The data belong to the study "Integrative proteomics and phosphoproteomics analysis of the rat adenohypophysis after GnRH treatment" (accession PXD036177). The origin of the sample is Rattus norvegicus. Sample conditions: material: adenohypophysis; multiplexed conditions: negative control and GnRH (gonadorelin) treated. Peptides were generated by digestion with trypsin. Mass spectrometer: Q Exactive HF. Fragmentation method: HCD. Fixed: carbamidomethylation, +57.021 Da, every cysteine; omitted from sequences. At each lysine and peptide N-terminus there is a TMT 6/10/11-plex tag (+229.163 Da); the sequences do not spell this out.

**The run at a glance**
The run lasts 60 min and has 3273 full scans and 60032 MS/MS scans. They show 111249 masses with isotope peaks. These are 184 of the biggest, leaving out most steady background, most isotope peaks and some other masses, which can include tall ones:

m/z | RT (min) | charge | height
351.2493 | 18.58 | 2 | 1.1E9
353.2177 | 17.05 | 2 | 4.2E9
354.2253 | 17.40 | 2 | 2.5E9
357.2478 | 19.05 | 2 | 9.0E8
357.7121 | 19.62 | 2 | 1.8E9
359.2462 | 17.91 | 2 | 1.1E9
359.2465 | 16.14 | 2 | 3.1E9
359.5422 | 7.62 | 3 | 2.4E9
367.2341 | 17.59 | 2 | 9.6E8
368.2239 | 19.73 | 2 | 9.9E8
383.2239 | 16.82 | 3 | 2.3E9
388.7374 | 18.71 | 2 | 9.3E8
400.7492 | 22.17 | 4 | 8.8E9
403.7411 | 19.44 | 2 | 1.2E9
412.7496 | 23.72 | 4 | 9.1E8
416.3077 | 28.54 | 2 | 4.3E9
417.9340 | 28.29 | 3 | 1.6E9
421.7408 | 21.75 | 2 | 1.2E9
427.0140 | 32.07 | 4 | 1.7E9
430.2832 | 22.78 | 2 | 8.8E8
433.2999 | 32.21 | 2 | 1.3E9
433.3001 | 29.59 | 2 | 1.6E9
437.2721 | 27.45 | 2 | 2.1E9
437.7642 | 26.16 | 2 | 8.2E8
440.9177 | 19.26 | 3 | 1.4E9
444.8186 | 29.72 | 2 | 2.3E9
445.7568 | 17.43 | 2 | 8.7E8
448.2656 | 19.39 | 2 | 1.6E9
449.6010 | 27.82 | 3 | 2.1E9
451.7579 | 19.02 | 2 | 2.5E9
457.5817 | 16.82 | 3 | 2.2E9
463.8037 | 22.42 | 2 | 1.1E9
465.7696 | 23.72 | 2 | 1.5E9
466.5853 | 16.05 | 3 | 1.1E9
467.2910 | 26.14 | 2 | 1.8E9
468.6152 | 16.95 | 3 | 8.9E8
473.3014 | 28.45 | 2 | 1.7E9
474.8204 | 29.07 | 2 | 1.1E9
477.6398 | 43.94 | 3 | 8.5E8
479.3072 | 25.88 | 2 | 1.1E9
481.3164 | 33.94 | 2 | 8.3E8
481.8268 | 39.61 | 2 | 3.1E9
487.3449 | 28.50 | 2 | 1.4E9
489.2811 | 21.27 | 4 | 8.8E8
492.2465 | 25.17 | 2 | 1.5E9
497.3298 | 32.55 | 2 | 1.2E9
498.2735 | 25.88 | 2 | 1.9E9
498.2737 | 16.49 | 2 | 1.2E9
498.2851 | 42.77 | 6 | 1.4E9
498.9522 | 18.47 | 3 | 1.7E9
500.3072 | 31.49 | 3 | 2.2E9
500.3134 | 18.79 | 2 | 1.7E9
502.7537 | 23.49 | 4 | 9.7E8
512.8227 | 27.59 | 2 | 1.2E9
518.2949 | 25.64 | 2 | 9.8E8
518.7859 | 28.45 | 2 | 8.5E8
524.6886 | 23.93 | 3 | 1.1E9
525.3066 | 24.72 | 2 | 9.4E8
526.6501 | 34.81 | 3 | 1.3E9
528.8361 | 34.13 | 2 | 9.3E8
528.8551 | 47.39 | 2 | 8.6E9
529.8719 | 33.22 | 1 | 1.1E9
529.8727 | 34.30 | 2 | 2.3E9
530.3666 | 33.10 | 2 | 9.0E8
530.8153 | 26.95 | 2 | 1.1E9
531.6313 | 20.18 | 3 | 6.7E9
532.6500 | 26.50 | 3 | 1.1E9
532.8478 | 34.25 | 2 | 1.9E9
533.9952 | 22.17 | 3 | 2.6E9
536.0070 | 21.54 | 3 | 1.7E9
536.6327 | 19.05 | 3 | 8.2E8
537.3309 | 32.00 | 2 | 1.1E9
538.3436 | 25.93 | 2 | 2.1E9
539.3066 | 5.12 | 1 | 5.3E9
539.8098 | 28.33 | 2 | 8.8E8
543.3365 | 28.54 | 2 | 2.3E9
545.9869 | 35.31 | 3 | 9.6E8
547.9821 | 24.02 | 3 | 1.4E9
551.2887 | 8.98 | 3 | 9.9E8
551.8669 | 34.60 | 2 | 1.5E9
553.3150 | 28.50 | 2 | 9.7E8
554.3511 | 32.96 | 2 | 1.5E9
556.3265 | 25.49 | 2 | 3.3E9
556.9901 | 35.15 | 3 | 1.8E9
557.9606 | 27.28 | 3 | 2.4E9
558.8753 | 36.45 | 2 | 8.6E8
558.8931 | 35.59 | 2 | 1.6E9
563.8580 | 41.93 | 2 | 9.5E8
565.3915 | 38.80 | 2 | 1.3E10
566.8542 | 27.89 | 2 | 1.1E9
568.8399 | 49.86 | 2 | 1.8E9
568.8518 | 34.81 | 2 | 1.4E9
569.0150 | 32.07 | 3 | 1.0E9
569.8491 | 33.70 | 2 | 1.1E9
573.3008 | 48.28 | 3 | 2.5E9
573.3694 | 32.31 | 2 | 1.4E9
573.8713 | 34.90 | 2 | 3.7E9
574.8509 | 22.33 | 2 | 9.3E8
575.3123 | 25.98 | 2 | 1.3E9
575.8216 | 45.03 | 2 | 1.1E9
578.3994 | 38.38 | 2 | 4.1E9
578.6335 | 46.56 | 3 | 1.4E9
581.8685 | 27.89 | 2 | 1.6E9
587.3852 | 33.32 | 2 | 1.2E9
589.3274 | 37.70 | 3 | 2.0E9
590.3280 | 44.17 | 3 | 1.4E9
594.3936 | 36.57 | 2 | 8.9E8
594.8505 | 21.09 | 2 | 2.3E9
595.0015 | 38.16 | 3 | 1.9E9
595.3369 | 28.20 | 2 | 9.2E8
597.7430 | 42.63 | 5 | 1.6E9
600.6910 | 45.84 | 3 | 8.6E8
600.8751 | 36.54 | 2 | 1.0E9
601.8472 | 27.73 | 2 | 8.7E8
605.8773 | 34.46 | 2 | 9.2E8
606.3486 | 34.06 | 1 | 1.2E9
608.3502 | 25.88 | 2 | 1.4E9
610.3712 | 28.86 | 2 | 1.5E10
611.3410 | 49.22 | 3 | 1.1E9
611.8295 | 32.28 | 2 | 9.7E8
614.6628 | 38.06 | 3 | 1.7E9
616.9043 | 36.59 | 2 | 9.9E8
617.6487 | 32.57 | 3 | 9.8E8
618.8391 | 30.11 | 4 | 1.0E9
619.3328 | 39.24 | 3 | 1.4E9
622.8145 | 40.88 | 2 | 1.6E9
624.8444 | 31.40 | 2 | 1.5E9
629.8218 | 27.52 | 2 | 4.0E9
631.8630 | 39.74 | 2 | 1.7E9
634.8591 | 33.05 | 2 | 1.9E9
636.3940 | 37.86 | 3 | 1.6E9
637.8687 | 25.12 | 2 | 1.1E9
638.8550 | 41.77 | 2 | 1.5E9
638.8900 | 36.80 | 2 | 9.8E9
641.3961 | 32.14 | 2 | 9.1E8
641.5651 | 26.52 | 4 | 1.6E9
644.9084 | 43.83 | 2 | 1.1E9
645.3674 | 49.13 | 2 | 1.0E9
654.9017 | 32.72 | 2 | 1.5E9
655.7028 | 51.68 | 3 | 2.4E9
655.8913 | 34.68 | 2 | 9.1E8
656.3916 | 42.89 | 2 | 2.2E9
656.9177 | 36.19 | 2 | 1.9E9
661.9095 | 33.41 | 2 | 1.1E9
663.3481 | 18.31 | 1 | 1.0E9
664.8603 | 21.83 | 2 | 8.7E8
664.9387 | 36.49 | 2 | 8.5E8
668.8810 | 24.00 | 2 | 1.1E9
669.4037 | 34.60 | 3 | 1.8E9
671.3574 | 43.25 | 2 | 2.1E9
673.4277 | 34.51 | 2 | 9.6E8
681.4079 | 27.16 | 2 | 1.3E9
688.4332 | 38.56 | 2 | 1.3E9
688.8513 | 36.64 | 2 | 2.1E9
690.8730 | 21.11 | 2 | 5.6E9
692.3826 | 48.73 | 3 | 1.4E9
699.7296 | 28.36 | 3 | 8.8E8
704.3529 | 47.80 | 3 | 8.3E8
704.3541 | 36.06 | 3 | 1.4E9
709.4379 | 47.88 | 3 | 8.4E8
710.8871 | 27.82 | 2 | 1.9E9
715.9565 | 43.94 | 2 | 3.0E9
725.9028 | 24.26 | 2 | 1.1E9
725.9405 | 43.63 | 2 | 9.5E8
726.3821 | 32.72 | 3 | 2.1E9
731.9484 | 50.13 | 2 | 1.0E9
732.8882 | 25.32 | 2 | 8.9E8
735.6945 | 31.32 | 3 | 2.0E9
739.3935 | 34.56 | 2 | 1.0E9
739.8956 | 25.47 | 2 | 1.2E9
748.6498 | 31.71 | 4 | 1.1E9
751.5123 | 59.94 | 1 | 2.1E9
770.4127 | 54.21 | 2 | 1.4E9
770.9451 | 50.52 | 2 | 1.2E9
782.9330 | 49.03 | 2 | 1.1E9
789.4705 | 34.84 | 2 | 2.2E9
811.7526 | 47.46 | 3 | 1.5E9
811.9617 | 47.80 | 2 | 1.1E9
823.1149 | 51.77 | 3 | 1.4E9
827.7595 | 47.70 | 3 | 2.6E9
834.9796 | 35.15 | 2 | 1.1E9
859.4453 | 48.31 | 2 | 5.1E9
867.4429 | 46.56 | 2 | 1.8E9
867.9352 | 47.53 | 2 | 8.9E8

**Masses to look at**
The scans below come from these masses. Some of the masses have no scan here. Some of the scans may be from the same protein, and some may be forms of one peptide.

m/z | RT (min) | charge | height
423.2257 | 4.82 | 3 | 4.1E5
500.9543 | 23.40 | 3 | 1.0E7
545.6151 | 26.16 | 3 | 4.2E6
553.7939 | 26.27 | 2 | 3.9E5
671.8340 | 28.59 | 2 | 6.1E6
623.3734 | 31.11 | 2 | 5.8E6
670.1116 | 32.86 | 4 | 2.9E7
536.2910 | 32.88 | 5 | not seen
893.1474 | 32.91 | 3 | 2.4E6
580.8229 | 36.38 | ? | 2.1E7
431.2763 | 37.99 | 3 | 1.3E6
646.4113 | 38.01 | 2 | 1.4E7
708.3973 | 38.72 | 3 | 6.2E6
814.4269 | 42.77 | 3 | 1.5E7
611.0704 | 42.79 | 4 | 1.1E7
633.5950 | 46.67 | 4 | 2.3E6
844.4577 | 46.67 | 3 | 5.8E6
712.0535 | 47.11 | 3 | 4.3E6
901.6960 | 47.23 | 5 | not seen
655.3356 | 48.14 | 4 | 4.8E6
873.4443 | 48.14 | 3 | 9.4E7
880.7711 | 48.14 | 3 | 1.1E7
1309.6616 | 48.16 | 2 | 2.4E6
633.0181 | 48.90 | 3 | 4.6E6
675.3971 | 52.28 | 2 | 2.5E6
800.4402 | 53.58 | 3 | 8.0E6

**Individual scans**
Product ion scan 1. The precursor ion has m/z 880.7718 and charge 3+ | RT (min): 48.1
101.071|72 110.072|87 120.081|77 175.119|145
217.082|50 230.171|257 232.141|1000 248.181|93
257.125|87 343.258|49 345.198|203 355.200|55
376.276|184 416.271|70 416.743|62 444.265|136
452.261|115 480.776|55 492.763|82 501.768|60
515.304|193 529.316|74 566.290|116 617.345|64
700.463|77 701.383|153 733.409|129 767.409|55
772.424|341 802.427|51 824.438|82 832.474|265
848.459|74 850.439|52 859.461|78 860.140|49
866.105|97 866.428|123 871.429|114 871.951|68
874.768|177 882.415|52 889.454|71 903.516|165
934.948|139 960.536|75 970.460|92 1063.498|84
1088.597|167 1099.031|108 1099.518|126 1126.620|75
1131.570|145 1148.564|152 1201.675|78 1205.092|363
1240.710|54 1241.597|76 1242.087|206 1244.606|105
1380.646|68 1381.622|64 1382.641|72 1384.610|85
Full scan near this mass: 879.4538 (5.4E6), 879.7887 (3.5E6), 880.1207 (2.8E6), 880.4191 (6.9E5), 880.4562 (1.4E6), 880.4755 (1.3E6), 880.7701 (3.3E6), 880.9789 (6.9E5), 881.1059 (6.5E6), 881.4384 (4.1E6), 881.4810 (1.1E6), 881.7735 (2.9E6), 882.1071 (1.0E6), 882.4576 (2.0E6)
Leading candidate: DVAWAPSIGLPTSTIASCSQDGR, carrying a sodium ion in place of a proton (+21.982 Da) at an undetermined site
ID confidence: 40%
Not ruled out: other (confidence 60%)
Source protein: Protein SEC13 homolog (Sec13, Q5XFW8), if the peptide is right
Fragment matches: [(101.071, "immonium Q"), (175.119, "y1"), (230.171, "cleaved tag"), (232.141, "y2"), (345.198, "b1"), (355.200, "internal PSIG"), (416.271, "a2"), (444.265, "b2"), (515.304, "b3"), (701.383, "b4"), (772.424, "b5"), (874.768, "parent-H2O+++"), (934.948, "y18++"), (970.460, "y19++"), (1063.498, "y20++"), (1099.031, "y21++"), (1126.620, "b9"), (1148.564, "y22++")]

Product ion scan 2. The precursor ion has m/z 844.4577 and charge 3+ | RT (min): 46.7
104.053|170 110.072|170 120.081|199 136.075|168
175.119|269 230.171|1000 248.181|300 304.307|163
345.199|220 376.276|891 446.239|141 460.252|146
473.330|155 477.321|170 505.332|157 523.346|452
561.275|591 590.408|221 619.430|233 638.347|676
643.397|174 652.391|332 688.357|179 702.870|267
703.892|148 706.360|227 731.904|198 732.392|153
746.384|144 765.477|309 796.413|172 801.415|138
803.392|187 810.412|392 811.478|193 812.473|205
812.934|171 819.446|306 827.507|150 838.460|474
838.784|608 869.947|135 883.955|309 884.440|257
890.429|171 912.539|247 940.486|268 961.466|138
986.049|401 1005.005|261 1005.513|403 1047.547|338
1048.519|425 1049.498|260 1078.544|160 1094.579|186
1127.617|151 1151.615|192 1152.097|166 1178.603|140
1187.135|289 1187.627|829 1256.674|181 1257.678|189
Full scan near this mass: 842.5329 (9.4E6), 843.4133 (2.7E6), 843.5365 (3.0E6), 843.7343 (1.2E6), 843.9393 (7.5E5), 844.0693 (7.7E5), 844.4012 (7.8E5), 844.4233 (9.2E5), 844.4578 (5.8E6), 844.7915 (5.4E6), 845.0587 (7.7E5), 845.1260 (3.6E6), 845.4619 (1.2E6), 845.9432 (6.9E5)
Leading candidate: DTDIEKDESQFLEFK
ID confidence: 99%
Source protein: Sterile alpha motif domain containing 9 like (Samd9l, A0A8I6AKY8)
Fragment matches: [(120.081, "immonium F"), (230.171, "cleaved tag"), (345.199, "b1"), (376.276, "y1"), (446.239, "b2"), (505.332, "y2-H2O"), (523.346, "y2"), (561.275, "b3"), (638.347, "b7++"), (652.391, "y3"), (702.870, "b8++"), (746.384, "b9++"), (765.477, "y4"), (801.415, "b10-H2O++"), (803.392, "b5"), (810.412, "b10++"), (838.460, "parent-H2O+++"), (838.784, "parent-NH3+++"), (883.955, "b11++"), (912.539, "y5"), (940.486, "b12++"), (986.049, "y12++"), (1005.005, "b13++"), (1005.513, "b13++ isotope"), (1078.544, "b14++"), (1127.617, "y7"), (1256.674, "y8"), (1257.678, "b7-H2O")]

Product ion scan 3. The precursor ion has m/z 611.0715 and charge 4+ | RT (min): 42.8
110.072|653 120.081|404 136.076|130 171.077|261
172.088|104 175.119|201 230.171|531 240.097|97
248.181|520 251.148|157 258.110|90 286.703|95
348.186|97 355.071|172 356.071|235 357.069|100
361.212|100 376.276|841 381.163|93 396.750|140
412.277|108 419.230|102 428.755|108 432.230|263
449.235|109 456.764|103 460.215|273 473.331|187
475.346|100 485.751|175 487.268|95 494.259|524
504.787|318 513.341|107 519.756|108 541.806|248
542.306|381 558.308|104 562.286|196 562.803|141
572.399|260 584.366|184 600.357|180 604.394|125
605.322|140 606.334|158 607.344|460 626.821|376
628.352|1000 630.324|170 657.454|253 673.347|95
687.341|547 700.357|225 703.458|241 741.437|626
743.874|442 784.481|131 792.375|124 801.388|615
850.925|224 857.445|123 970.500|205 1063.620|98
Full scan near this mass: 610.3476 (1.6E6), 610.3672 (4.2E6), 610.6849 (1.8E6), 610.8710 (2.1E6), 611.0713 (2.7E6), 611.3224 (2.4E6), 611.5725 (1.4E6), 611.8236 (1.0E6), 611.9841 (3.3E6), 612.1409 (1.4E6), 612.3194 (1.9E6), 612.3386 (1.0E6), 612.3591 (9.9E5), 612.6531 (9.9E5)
Leading candidate: DSPVLVDSFEDSEPYRK
ID confidence: 99%
Source protein: Histidine-rich glycoprotein (Hrg, Q99PS8)
Fragment matches: [(120.081, "immonium F"), (136.076, "immonium Y"), (230.171, "cleaved tag"), (376.276, "y1"), (396.750, "y4++"), (432.230, "b2"), (504.787, "y6++"), (600.357, "a4"), (626.821, "y8++"), (628.352, "b4"), (700.357, "y9++"), (741.437, "b5"), (743.874, "y10++"), (792.375, "y11-H2O++"), (801.388, "y11++"), (850.925, "y12++")]

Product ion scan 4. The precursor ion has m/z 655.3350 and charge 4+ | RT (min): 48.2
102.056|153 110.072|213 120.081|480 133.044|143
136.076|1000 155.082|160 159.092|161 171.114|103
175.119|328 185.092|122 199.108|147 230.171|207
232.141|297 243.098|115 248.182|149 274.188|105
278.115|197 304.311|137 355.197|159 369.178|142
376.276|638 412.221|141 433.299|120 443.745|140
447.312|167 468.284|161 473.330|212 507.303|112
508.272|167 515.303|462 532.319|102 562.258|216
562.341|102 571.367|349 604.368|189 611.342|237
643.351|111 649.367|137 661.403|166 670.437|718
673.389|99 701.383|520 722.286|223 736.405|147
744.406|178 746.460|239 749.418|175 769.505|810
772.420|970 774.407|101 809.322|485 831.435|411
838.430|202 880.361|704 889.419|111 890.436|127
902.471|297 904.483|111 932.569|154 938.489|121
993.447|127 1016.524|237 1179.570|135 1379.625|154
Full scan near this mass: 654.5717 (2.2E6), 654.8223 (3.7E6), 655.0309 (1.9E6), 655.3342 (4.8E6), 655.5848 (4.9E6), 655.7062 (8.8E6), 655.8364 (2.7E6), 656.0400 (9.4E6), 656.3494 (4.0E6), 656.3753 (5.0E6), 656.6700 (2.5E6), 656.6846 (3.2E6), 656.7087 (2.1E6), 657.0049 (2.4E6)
Leading candidate: DVAWAPSIGLPTSTIASCSQDGR
ID confidence: 99%
Source protein: Protein SEC13 homolog (Sec13, Q5XFW8)
Fragment matches: [(133.044, "immonium C(cam)"), (159.092, "immonium W"), (175.119, "y1"), (230.171, "cleaved tag"), (232.141, "y2"), (355.197, "internal PSIG"), (468.284, "internal PSIGL"), (515.303, "b3"), (562.258, "y5"), (673.389, "a4"), (701.383, "b4"), (722.286, "y6"), (772.420, "b5"), (809.322, "y7"), (880.361, "y8"), (938.489, "b7-H2O"), (993.447, "y9"), (1379.625, "y13")]

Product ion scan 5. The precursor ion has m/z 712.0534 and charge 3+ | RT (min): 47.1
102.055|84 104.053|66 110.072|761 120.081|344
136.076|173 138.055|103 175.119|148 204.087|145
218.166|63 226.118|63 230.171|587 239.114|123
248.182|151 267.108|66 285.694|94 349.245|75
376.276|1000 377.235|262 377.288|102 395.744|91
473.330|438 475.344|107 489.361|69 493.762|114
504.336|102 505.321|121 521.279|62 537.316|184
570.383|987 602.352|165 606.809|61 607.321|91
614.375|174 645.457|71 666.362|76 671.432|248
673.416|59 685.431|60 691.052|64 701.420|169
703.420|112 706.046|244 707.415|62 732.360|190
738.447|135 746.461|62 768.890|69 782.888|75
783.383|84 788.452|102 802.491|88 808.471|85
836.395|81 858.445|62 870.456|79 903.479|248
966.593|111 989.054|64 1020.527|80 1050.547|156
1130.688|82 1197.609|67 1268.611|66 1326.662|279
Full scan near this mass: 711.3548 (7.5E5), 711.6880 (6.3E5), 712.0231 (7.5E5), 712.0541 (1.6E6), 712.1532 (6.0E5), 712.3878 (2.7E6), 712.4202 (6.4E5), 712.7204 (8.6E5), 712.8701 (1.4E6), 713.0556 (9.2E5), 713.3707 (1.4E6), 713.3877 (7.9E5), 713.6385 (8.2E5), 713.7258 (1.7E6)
Leading candidate: FPQVSN(+0.98)FFEHTPPK
ID confidence: 99%
Source protein: Histidine-rich glycoprotein (Hrg, Q99PS8)
Fragment matches: [(102.055, "immonium E"), (110.072, "immonium H"), (120.081, "immonium F"), (226.118, "internal PQ"), (230.171, "cleaved tag"), (239.114, "internal HT"), (267.108, "internal EH"), (285.694, "y3++"), (349.245, "a1"), (376.276, "y1"), (377.235, "b1"), (395.744, "y5-H2O++"), (473.330, "y2"), (570.383, "y3"), (602.352, "b3"), (671.432, "y4"), (701.420, "b4"), (706.046, "parent-H2O+++"), (732.360, "b10++"), (782.888, "b11++"), (783.383, "b11++ isotope"), (788.452, "b5"), (870.456, "y13-H2O++"), (903.479, "b6"), (1050.547, "b7"), (1197.609, "b8"), (1326.662, "b9")]

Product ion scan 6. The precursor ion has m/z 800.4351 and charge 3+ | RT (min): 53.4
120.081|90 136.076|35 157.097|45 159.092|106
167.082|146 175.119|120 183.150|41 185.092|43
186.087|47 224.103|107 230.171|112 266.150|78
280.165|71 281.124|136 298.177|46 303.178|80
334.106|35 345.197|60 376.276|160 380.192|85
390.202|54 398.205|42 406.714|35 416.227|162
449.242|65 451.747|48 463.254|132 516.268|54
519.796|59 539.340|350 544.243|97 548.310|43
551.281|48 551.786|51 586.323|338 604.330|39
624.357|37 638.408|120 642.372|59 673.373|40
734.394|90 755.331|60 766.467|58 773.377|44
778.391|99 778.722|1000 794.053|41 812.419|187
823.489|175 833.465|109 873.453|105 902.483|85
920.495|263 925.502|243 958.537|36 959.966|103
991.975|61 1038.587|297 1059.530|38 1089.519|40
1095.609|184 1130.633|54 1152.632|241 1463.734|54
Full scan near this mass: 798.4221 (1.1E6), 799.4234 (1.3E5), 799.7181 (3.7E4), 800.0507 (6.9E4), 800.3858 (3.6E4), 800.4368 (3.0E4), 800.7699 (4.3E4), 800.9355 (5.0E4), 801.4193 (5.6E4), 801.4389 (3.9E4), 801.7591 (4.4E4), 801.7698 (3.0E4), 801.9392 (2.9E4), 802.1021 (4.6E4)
Leading candidate: LEFDVSPLSMDIGQVYK
ID confidence: 99%
Source protein: L-aminoadipate-semialdehyde dehydrogenase-phosphopantetheinyl transferase (Aasdhppt, B2RYJ4)
Fragment matches: [(120.081, "immonium F"), (136.076, "immonium Y"), (230.171, "cleaved tag"), (280.165, "internal SPL-H2O"), (298.177, "internal SPL"), (334.106, "internal SMD"), (376.276, "y1"), (539.340, "y2"), (544.243, "internal PLSMD"), (638.408, "y3"), (734.394, "b4"), (766.467, "y4"), (823.489, "y5"), (833.465, "b5"), (902.483, "b6-H2O"), (920.495, "b6"), (1130.633, "b8"), (1463.734, "b11")]

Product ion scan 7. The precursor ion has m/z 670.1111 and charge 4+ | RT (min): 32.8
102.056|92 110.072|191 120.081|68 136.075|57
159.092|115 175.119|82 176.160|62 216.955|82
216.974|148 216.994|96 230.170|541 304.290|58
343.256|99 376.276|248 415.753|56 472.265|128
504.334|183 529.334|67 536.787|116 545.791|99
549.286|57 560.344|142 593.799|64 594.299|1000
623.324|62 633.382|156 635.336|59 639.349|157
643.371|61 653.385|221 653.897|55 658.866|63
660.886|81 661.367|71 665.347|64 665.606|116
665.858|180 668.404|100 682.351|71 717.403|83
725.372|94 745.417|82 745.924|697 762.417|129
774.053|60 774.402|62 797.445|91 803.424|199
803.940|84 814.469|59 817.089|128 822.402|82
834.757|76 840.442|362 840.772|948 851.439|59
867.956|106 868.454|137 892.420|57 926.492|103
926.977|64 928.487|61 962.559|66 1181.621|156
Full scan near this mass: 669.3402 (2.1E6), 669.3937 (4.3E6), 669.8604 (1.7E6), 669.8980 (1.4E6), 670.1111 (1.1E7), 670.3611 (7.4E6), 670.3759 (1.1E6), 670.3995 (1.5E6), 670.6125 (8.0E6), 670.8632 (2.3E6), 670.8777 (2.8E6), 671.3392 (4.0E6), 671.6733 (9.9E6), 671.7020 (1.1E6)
Leading candidate: LWREEEDGQWKEEQK
ID confidence: 99%
Source protein: Protein SEC13 homolog (Sec13, Q5XFW8)
Fragment matches: [(102.056, "immonium E"), (159.092, "immonium W"), (230.170, "cleaved tag"), (343.256, "b1"), (376.276, "y1"), (472.265, "b5++"), (504.334, "y2"), (529.334, "b2"), (536.787, "b6++"), (560.344, "y5++"), (594.299, "b7++"), (633.382, "y3"), (639.349, "b11+++"), (653.385, "y6++"), (665.606, "parent-H2O++++"), (665.858, "parent-NH3++++"), (668.404, "b3-NH3"), (682.351, "b12+++"), (717.403, "y7++"), (725.372, "b13+++"), (745.924, "y8++"), (762.417, "y4"), (797.445, "b4-NH3"), (803.424, "y9++"), (814.469, "b4"), (867.956, "y10++"), (868.454, "y10++ isotope"), (926.492, "b5-NH3")]

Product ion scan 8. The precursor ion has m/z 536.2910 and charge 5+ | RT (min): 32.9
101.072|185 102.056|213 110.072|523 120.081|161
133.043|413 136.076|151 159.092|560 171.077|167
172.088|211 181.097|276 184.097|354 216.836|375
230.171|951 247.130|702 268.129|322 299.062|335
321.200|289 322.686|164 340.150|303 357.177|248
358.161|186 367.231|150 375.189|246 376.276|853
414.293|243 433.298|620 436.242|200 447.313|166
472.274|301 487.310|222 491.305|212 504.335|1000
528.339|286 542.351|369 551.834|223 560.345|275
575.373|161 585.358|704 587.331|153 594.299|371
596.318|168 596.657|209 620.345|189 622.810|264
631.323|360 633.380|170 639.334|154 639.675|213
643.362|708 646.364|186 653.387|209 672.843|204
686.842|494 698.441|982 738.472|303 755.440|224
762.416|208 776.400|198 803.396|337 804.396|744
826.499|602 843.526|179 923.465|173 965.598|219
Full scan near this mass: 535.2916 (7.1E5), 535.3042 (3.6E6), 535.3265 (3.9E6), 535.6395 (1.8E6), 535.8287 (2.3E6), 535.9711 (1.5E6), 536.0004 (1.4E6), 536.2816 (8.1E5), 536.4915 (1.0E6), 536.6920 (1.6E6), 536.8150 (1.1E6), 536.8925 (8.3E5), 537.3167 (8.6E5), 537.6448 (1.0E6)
Same neutral mass as scan 7, in a different charge state and at about the same time. Recurring here: that scan's b7++, b11+++, y1, y2, y3, y4, y5++ and y6++.
Leading candidate: LWREEEDGQWKEEQK
ID confidence: 99%
Source protein: Protein SEC13 homolog (Sec13, Q5XFW8)
Fragment matches: [(101.072, "immonium Q"), (102.056, "immonium E"), (159.092, "immonium W"), (230.171, "cleaved tag"), (376.276, "y1"), (487.310, "y2-NH3"), (504.335, "y2"), (551.834, "y5-NH3++"), (560.345, "y5++"), (594.299, "b7++"), (622.810, "b8++"), (633.380, "y3"), (639.334, "b11+++"), (639.675, "b11+++ isotope"), (653.387, "y6++"), (686.842, "b9++"), (762.416, "y4"), (923.465, "y11-H2O++")]
Likely co-fragmented peptide: VNVPVIGGHAGK (3+), giving y2 433.298, b3 542.351, b5 738.472, y6 755.440, b8 965.598

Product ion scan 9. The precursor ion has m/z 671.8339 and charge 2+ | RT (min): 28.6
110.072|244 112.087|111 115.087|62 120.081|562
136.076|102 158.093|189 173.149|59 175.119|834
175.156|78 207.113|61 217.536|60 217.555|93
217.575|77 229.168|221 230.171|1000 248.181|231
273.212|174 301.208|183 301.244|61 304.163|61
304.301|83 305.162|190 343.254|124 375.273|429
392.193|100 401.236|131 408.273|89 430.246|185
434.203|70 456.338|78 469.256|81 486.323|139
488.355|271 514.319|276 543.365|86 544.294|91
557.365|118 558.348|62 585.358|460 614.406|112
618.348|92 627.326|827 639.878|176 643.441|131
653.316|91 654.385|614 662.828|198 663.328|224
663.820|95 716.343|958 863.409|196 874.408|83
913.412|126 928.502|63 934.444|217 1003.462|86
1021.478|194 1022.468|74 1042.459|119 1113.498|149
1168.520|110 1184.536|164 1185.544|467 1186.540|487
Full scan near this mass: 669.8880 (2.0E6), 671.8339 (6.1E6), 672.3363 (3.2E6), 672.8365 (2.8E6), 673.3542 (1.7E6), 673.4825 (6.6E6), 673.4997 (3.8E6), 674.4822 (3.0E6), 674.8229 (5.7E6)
Leading candidate: AENGDFASFR
ID confidence: 99%
Source protein: Histidine-rich glycoprotein (Hrg, Q99PS8)
Fragment matches: [(112.087, "immonium R-NH3"), (120.081, "immonium F"), (158.093, "y1-NH3"), (175.119, "y1"), (230.171, "cleaved tag"), (273.212, "a1"), (301.208, "b1"), (305.162, "y2-NH3"), (392.193, "y3-NH3"), (430.246, "b2"), (544.294, "b3"), (627.326, "y5"), (662.828, "parent-H2O++"), (663.328, "parent-NH3++"), (716.343, "b5"), (863.409, "b6"), (913.412, "y8"), (934.444, "b7"), (1003.462, "b8-H2O"), (1021.478, "b8"), (1042.459, "y9")]

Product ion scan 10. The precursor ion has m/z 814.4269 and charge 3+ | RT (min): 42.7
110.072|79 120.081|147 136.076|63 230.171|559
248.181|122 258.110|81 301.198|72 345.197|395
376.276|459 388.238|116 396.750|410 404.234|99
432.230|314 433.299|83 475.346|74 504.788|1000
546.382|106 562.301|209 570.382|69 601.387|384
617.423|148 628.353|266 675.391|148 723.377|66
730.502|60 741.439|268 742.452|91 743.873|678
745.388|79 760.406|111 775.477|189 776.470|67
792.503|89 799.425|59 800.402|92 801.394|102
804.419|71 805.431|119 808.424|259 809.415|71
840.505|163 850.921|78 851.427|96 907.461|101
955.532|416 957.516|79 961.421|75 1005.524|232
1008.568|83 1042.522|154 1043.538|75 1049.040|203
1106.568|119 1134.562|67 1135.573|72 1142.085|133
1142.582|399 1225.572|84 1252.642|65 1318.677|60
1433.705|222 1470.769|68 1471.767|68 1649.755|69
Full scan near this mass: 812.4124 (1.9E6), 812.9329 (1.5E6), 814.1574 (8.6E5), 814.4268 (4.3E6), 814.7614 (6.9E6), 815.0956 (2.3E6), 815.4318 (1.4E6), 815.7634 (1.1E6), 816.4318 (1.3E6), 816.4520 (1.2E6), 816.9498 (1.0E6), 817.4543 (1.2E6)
The same neutral mass as scan 3, at another charge and at about the same time. The peaks in common include scan 3's b4, b5, y1, y4++, y6++, y10++, y11++ and y12++.
Leading candidate: DSPVLVDSFEDSEPYRK
ID confidence: 99%
Source protein: Histidine-rich glycoprotein (Hrg, Q99PS8)
Fragment matches: [(120.081, "immonium F"), (136.076, "immonium Y"), (230.171, "cleaved tag"), (345.197, "b1"), (376.276, "y1"), (388.238, "y4-NH3++"), (396.750, "y4++"), (404.234, "a2"), (432.230, "b2"), (504.788, "y6++"), (562.301, "y7++"), (628.353, "b4"), (741.439, "b5"), (743.873, "y10++"), (801.394, "y11++"), (808.424, "parent-H2O+++"), (840.505, "b6"), (850.921, "y12++"), (851.427, "y12++ isotope"), (907.461, "y13++"), (955.532, "b7"), (1005.524, "y15++"), (1008.568, "y6"), (1049.040, "y16++"), (1106.568, "y7-NH3"), (1252.642, "y8"), (1318.677, "b10"), (1433.705, "b11")]

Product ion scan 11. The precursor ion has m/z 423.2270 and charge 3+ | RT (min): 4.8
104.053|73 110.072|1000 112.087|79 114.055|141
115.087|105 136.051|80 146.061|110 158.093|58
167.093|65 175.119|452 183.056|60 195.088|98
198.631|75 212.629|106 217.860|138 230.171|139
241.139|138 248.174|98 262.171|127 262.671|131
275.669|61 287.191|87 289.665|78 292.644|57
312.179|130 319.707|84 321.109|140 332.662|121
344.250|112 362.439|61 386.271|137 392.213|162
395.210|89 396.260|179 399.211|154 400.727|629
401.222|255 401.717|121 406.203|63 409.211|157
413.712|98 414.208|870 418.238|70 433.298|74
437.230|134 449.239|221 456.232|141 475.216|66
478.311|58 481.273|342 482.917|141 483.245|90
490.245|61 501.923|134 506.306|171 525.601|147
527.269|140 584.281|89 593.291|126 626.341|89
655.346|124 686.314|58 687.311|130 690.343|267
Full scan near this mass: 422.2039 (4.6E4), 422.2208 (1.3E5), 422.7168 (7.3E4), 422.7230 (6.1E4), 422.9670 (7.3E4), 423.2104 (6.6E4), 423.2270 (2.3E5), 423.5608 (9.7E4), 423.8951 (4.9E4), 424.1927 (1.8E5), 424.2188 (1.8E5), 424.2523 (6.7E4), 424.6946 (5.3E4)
Leading candidate: GHGPPHGHSR
ID confidence: 99%
Source protein: Histidine-rich glycoprotein (Hrg, Q99PS8)
Fragment matches: [(110.072, "immonium H"), (112.087, "immonium R-NH3"), (158.093, "y1-NH3"), (175.119, "y1"), (212.629, "b2++"), (230.171, "cleaved tag"), (241.139, "b3++"), (287.191, "b1"), (289.665, "b4++"), (396.260, "a2"), (399.211, "y3"), (413.712, "y8-H2O++"), (456.232, "y4"), (481.273, "b3"), (593.291, "y5"), (690.343, "y6")]

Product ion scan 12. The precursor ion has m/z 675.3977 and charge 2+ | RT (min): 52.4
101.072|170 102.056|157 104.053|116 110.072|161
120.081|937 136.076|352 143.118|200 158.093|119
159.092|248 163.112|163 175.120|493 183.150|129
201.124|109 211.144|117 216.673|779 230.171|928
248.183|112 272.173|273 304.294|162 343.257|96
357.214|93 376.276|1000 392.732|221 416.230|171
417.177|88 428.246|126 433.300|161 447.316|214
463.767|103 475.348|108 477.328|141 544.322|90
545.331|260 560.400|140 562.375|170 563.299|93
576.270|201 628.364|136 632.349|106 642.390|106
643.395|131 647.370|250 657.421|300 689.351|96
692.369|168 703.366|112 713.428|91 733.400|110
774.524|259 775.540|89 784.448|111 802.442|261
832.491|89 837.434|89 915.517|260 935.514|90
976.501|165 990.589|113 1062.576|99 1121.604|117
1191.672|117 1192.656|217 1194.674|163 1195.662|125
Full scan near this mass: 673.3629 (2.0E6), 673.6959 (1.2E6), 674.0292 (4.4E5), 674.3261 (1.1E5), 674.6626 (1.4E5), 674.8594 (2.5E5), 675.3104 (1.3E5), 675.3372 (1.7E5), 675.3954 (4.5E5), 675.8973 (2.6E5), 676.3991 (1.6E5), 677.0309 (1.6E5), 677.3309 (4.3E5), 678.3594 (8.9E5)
Leading candidate: ACDLLLFLR
ID confidence: 99%
Source protein: Integrator complex assembly factor BRAT1 (Brat1, D3ZSM9)
Fragment matches: [(120.081, "immonium F"), (158.093, "y1-NH3"), (175.120, "y1"), (230.171, "cleaved tag"), (576.270, "b3"), (689.351, "b4"), (774.524, "y6"), (802.442, "b5"), (915.517, "b6"), (1062.576, "b7")]

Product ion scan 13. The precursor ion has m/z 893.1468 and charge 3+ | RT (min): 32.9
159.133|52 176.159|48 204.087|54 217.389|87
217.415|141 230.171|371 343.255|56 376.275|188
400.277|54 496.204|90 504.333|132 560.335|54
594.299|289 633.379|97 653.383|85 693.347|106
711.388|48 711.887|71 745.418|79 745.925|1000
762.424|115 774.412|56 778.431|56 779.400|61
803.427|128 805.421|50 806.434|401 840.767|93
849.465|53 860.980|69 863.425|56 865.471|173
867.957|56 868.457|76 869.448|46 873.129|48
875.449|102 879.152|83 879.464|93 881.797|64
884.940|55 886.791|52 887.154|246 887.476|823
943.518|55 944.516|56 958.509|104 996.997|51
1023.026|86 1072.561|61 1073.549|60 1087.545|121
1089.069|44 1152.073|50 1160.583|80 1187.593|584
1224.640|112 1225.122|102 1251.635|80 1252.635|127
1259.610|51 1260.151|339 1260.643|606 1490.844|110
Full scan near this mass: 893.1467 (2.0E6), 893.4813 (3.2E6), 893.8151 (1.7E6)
The same neutral mass as scan 8, in a different charge state and at about the same time. Shared peaks include that scan's b7++, y1, y2, y3, y4, y5++ and y6++.
Leading candidate: LWREEEDGQWKEEQK
ID confidence: 99%
Source protein: Protein SEC13 homolog (Sec13, Q5XFW8)
Fragment matches: [(230.171, "cleaved tag"), (343.255, "b1"), (376.275, "y1"), (504.333, "y2"), (560.335, "y5++"), (594.299, "b7++"), (633.379, "y3"), (653.383, "y6++"), (745.925, "y8++"), (762.424, "y4"), (803.427, "y9++"), (867.957, "y10++"), (868.457, "y10++ isotope"), (887.154, "parent-H2O+++"), (887.476, "parent-NH3+++"), (943.518, "b5"), (944.516, "b5 isotope"), (958.509, "b11++"), (996.997, "y12++"), (1023.026, "b12++"), (1072.561, "b6"), (1087.545, "b13++"), (1187.593, "b7"), (1490.844, "y8")]

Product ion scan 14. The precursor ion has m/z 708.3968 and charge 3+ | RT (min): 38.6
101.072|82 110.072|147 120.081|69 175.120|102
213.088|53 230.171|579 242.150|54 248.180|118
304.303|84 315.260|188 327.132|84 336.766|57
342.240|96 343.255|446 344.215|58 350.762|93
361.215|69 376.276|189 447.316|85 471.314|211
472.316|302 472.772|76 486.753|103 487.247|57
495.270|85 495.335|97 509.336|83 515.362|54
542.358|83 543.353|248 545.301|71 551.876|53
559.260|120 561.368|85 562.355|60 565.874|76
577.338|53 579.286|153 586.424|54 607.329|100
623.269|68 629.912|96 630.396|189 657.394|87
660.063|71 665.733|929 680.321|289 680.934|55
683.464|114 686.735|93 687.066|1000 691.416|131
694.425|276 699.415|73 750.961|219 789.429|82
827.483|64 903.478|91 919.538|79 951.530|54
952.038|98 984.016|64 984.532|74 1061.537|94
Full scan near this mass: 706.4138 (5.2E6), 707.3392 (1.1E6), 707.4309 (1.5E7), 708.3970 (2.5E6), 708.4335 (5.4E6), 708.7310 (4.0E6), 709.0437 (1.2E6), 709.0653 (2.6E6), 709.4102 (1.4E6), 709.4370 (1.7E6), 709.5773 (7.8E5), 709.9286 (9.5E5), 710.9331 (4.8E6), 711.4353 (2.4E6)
Leading candidate: LKPGYLEQLPGM(+15.99)M(+15.99)R
ID confidence: 98%
Source protein: Glutathione S-transferase Mu 7 (Gstm7, P08009)
Fragment matches: [(101.072, "immonium Q"), (175.120, "y1"), (230.171, "cleaved tag"), (315.260, "a1"), (343.255, "b1"), (350.762, "b2++"), (509.336, "b5++"), (565.874, "b6++"), (623.269, "y5"), (630.396, "b7++"), (687.066, "parent-CH4SO+++"), (694.425, "b8++"), (750.961, "b9++")]

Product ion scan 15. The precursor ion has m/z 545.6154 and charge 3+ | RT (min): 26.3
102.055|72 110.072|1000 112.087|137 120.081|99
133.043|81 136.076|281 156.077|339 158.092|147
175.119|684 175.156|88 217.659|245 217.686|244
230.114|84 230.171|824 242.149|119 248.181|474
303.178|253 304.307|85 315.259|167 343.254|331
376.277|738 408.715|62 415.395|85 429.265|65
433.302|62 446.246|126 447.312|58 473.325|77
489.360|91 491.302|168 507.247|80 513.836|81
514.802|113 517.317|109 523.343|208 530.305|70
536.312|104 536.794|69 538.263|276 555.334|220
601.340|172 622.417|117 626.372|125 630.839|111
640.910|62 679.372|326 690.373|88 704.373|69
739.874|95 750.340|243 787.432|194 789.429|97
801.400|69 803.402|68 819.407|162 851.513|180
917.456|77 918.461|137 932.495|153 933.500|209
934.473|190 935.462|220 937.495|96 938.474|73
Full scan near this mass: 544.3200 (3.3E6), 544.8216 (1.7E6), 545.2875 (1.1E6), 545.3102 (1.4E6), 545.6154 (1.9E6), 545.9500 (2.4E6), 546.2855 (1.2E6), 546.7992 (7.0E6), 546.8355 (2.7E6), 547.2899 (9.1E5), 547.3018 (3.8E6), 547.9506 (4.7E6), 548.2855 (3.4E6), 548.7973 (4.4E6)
Leading candidate: ELEMSHGMDK
ID confidence: 95%
Source protein: Sterile alpha motif domain containing 9 like (Samd9l, A0A8I6AKY8)
Fragment matches: [(102.055, "immonium E"), (110.072, "immonium H"), (230.171, "cleaved tag"), (376.277, "y1"), (408.715, "y5++"), (491.302, "y2"), (507.247, "b7++"), (601.340, "b3"), (679.372, "y4"), (801.400, "b5-H2O"), (819.407, "b5"), (938.474, "b6-H2O")]

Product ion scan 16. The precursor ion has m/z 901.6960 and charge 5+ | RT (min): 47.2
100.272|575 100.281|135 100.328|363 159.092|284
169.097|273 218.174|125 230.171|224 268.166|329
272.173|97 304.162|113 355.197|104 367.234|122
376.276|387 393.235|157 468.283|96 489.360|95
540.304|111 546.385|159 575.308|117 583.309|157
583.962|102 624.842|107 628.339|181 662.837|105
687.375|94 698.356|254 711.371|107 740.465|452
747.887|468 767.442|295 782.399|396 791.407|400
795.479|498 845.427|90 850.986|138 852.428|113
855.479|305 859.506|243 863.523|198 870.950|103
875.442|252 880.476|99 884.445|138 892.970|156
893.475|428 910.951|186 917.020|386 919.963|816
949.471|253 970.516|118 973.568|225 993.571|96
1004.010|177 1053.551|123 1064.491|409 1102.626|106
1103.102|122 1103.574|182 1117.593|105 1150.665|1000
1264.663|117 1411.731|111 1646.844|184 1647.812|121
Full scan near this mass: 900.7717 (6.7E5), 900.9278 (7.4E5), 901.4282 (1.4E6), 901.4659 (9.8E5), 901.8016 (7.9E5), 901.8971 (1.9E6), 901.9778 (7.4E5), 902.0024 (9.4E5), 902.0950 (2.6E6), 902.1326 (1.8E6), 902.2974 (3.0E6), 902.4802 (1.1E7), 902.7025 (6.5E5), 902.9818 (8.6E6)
Leading candidate: INNAHTIGCNAVSWAPAVVPGSLIDQPSGQKPNYIK
ID confidence: 99%
Source protein: Protein SEC13 homolog (Sec13, Q5XFW8)
Fragment matches: [(159.092, "immonium W"), (169.097, "internal AP"), (230.171, "cleaved tag"), (268.166, "internal PAV"), (355.197, "internal PGSL"), (367.234, "internal PAVV"), (376.276, "y1"), (468.283, "internal PGSLI"), (489.360, "y2"), (583.309, "internal PGSLID"), (662.837, "b10++"), (698.356, "b11++"), (747.887, "b12++"), (767.442, "y17+++"), (782.399, "b13-H2O++"), (791.407, "b13++"), (795.479, "y10++"), (850.986, "y11-NH3++"), (859.506, "y11++"), (863.523, "y5"), (875.442, "b14-H2O++"), (884.445, "b14++"), (917.020, "y12++"), (919.963, "b15++"), (973.568, "y13++"), (993.571, "b7"), (1004.010, "b17++"), (1053.551, "b18++"), (1150.665, "y17++")]
Likely co-fragmented peptide: YFFFDDGHGLK (2+), giving b2 540.304, y3 546.385, b3 687.375, y5 740.465, b5 949.471, y7 970.516, b6 1064.491, y8 1117.593, y9 1264.663, y10 1411.731

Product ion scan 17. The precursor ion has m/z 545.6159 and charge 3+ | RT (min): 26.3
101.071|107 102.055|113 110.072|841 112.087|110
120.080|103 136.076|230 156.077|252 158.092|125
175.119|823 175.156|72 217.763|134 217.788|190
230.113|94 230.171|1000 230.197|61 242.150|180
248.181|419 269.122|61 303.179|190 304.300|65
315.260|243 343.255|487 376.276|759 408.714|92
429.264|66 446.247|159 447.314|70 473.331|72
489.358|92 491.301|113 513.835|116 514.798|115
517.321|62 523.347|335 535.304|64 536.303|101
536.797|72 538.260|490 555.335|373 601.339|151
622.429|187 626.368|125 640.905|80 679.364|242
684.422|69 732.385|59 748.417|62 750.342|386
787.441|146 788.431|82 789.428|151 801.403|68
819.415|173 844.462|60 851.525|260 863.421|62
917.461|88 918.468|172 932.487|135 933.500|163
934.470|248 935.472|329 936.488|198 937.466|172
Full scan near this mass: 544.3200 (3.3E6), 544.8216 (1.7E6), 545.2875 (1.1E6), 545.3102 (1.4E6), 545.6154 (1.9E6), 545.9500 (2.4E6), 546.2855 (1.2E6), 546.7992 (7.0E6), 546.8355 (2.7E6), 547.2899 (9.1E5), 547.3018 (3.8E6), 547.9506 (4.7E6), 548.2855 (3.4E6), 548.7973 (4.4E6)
The same precursor as scan 15 and at about the same time. The peaks in common include scan 15's b3, b5, y1, y2, y4 and y5++.
Leading candidate: ELEMSHGMDK
ID confidence: 95%
Source protein: Sterile alpha motif domain containing 9 like (Samd9l, A0A8I6AKY8)
Fragment matches: [(102.055, "immonium E"), (110.072, "immonium H"), (230.171, "cleaved tag"), (376.276, "y1"), (408.714, "y5++"), (491.301, "y2"), (601.339, "b3"), (679.364, "y4"), (732.385, "b4"), (801.403, "b5-H2O"), (819.415, "b5")]

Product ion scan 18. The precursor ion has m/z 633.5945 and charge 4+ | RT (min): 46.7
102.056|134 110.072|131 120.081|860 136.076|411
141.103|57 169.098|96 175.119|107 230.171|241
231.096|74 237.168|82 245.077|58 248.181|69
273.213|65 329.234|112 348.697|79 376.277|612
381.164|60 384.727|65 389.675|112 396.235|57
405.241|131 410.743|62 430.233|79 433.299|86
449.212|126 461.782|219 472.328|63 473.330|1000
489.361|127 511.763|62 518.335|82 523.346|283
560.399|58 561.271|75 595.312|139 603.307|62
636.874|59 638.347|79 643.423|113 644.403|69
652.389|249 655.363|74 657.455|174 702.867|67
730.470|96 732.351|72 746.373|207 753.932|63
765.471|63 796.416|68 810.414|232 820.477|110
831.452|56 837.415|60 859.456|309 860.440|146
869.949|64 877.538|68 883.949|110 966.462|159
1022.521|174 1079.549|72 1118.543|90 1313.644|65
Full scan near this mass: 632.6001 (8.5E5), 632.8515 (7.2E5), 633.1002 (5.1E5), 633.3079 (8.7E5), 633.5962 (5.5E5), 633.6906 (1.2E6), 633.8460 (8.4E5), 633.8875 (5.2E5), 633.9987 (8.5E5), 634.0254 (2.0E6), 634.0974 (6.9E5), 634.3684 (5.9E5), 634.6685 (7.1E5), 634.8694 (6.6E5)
Same neutral mass as scan 2, in a different charge state and at about the same time. The peaks in common include scan 2's b7++, b8++, b10++, b11++, y1, y2, y3 and y4.
Leading candidate: DTDIEKDESQFLEFK
ID confidence: 99%
Source protein: Sterile alpha motif domain containing 9 like (Samd9l, A0A8I6AKY8)
Fragment matches: [(102.056, "immonium E"), (120.081, "immonium F"), (230.171, "cleaved tag"), (376.277, "y1"), (523.346, "y2"), (561.271, "b3"), (638.347, "b7++"), (652.389, "y3"), (702.867, "b8++"), (765.471, "y4"), (810.414, "b10++"), (883.949, "b11++")]

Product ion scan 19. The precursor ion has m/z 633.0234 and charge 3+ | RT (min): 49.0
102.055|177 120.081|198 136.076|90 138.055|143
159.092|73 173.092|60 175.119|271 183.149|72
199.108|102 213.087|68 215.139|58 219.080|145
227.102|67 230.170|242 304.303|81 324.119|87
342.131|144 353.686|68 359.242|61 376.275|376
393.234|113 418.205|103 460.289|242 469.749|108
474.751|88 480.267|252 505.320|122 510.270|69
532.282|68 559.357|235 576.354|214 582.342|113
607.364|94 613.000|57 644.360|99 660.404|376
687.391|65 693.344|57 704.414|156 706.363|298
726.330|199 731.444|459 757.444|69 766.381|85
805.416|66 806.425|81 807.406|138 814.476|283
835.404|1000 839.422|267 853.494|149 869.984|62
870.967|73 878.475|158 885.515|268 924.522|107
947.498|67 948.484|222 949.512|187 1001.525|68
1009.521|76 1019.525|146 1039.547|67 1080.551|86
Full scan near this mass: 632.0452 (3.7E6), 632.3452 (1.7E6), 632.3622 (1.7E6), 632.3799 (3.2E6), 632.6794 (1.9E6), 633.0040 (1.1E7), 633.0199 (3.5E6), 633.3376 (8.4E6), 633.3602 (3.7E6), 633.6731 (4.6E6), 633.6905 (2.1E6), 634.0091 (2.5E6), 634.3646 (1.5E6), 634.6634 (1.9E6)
Leading candidate: YSDMIVAAIQAEK
ID confidence: 99%
Source protein: Histone H1.0 (H1-0, P43278)
Fragment matches: [(102.055, "immonium E"), (136.076, "immonium Y"), (230.170, "cleaved tag"), (376.275, "y1"), (393.234, "b1"), (480.267, "b2"), (505.320, "y2"), (576.354, "y3"), (687.391, "y4-NH3"), (704.414, "y4"), (726.330, "b4"), (839.422, "b5"), (1009.521, "b7"), (1080.551, "b8")]
Likely co-fragmented peptide: YSPEEIAM(+15.99)ATVTALR (3+), giving y1 175.119, y3 359.242, y4 460.289, y5 559.357, y6 660.404, b4 706.363, y7 731.444, b5 835.404, y8 878.475, b6 948.484, y9 949.512, b7 1019.525

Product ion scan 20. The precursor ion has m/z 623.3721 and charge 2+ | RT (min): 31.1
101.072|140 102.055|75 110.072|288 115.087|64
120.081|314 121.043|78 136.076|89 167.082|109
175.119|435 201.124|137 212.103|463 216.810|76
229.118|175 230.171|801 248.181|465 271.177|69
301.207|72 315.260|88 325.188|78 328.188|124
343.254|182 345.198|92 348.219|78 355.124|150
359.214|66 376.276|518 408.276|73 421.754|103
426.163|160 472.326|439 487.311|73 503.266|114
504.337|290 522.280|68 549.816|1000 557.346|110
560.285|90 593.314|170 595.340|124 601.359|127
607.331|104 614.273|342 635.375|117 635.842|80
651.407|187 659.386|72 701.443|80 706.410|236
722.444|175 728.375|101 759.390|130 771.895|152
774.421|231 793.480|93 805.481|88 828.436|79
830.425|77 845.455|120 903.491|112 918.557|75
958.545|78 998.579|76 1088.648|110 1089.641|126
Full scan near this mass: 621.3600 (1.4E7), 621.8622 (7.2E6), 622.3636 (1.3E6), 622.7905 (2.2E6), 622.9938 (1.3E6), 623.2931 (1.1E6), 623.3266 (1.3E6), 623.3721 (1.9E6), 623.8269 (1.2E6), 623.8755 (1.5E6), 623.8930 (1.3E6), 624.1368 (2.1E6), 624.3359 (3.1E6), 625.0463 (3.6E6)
Leading candidate: ITQSN(+0.98)AILR
ID confidence: 98%
Source protein: Glutathione S-transferase Mu 7 (Gstm7, P08009) (or a close relative)
Fragment matches: [(101.072, "immonium Q"), (175.119, "y1"), (230.171, "cleaved tag"), (271.177, "y2-NH3"), (315.260, "a1"), (343.254, "b1"), (472.326, "y4"), (774.421, "b5"), (828.436, "b6-NH3"), (845.455, "b6"), (903.491, "y8"), (958.545, "b7")]

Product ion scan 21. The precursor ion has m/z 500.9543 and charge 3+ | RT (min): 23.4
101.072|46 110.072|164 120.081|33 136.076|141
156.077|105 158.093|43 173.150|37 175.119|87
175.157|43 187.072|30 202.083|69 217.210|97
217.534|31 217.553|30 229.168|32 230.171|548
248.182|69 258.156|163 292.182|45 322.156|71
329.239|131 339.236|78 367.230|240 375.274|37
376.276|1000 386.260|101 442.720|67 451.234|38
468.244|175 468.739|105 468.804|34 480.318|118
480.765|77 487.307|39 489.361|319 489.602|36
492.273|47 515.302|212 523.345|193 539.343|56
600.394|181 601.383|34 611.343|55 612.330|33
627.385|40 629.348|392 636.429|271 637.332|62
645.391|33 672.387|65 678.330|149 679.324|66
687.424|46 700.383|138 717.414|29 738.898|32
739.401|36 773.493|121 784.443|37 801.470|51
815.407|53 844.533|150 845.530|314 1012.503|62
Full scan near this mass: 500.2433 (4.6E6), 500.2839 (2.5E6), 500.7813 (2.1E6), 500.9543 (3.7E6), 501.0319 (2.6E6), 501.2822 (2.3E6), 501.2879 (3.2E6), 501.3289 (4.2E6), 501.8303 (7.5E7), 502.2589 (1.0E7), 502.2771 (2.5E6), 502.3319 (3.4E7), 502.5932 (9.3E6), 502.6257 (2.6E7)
Leading candidate: VGENADS(-18.01)QIK
ID confidence: 75%
Not ruled out: VGENAD(-18.01)SQIK (confidence 15%)
Positional isomers that this scan does not fully resolve.
Source protein: Histone H1.0 (H1-0, P43278)
Fragment matches (top candidate): [(101.072, "immonium Q"), (230.171, "cleaved tag"), (329.239, "b1"), (376.276, "y1"), (386.260, "b2"), (487.307, "a3"), (489.361, "y2"), (515.302, "b3"), (600.394, "y3-NH3"), (629.348, "b4"), (672.387, "a5"), (700.383, "b5"), (784.443, "y5-NH3"), (801.470, "y5"), (815.407, "b6")]

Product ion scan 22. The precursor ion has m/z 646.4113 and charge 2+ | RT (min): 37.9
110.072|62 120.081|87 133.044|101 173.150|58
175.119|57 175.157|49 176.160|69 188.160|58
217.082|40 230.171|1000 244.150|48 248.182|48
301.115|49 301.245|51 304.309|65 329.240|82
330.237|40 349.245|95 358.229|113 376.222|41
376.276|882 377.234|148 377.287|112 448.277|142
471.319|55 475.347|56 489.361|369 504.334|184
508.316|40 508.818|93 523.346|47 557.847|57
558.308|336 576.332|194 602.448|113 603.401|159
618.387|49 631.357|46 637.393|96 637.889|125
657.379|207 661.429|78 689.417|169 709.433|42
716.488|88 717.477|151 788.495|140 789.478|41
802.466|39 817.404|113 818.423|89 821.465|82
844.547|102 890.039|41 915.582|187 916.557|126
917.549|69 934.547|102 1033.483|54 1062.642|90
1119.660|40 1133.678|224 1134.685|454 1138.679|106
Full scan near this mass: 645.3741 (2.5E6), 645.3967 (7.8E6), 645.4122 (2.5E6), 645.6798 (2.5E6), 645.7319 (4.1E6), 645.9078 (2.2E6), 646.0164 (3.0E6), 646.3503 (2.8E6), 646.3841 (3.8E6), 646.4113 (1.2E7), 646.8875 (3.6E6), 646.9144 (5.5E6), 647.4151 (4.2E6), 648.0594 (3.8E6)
Leading candidate: FAQIVQK
ID confidence: 99%
Source protein: Mitochondrial import inner membrane translocase subunit Tim8 B (Timm8b, P62078)
Fragment matches: [(120.081, "immonium F"), (230.171, "cleaved tag"), (349.245, "a1"), (376.276, "y1"), (377.234, "b1"), (448.277, "b2"), (504.334, "y2"), (576.332, "b3"), (603.401, "y3"), (637.889, "parent-NH3++"), (689.417, "b4"), (716.488, "y4"), (788.495, "b5"), (844.547, "y5"), (915.582, "y6"), (916.557, "b6")]

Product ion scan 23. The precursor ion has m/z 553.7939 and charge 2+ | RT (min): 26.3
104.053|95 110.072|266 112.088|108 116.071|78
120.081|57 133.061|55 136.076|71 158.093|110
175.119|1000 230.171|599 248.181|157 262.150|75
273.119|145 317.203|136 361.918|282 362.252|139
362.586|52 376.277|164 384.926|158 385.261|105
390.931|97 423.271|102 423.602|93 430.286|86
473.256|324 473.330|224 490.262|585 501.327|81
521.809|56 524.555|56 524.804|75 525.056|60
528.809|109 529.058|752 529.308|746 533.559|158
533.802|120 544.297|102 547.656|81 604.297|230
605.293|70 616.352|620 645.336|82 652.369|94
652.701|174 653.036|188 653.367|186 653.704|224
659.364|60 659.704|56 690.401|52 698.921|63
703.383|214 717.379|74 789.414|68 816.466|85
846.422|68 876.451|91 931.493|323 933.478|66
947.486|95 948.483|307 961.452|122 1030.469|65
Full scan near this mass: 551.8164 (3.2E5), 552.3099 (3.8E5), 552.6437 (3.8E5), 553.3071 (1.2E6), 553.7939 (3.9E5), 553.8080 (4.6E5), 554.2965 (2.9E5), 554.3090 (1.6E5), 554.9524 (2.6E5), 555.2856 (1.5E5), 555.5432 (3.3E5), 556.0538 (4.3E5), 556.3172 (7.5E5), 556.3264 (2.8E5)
Leading candidate: none found

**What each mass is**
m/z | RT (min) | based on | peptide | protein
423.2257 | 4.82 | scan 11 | GHGPPHGHSR | Hrg
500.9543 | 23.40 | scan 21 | VGENADS(-18.01)QIK (site uncertain) | H1-0
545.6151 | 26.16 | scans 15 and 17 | ELEMSHGMDK | Samd9l
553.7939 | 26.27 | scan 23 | unknown | -
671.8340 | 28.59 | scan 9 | AENGDFASFR | Hrg
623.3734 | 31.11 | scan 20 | ITQSN(+0.98)AILR | Gstm7 (or a close relative)
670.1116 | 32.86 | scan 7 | LWREEEDGQWKEEQK | Sec13
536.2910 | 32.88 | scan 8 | LWREEEDGQWKEEQK | Sec13
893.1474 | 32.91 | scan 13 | LWREEEDGQWKEEQK | Sec13
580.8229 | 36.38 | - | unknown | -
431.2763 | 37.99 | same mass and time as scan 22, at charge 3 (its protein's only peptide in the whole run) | FAQIVQK | Timm8b (rests on one peptide)
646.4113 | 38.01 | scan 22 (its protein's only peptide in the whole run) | FAQIVQK | Timm8b (rests on one peptide)
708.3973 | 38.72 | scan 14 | LKPGYLEQLPGM(+15.99)M(+15.99)R | Gstm7
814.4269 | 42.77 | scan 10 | DSPVLVDSFEDSEPYRK | Hrg
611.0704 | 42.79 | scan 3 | DSPVLVDSFEDSEPYRK | Hrg
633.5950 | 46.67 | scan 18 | DTDIEKDESQFLEFK | Samd9l
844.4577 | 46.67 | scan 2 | DTDIEKDESQFLEFK | Samd9l
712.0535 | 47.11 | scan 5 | FPQVSN(+0.98)FFEHTPPK | Hrg
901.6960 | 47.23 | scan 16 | INNAHTIGCNAVSWAPAVVPGSLIDQPSGQKPNYIK | Sec13
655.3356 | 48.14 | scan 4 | DVAWAPSIGLPTSTIASCSQDGR | Sec13
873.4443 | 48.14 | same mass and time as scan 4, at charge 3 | DVAWAPSIGLPTSTIASCSQDGR | Sec13
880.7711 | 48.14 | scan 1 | DVAWAPSIGLPTSTIASCSQDGR and a sodium ion in place of a proton (+21.982 Da), position not fixed by the fragments (only a guess) | Sec13, if the peptide is right
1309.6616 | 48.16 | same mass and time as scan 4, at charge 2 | DVAWAPSIGLPTSTIASCSQDGR | Sec13
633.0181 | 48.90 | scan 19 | YSDMIVAAIQAEK | H1-0
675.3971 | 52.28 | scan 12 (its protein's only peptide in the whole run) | ACDLLLFLR | Brat1 (rests on one peptide)
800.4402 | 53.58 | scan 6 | LEFDVSPLSMDIGQVYK | Aasdhppt

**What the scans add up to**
- Scans 2, 15, 17 and 18: 2 peptides of Sterile alpha motif domain containing 9 like (Samd9l, A0A8I6AKY8). These scans cover residues 656-670 and 989-998 of its 1574 residues.
- Scans 3, 5, 9, 10 and 11: 4 peptides of Histidine-rich glycoprotein (Hrg, Q99PS8). These scans cover residues 138-154, 165-174, 430-439 and 512-525 of its 525 residues.
- Scans 4, 7, 8, 13 and 16: 3 peptides of Protein SEC13 homolog (Sec13, Q5XFW8). These scans cover residues 145-180, 193-207 and 217-239 of its 322 residues. Scan 1 may belong here too.
- Scans 14 and 20: 2 peptides of Glutathione S-transferase Mu 7 (Gstm7, P08009). These scans cover residues 70-78 and 123-136 of its 218 residues. 1 of the peptides could also come from a close relative.
- Scans 19 and 21: 2 peptides of Histone H1.0 (H1-0, P43278). These scans cover residues 28-40 and 60-69 of its 194 residues.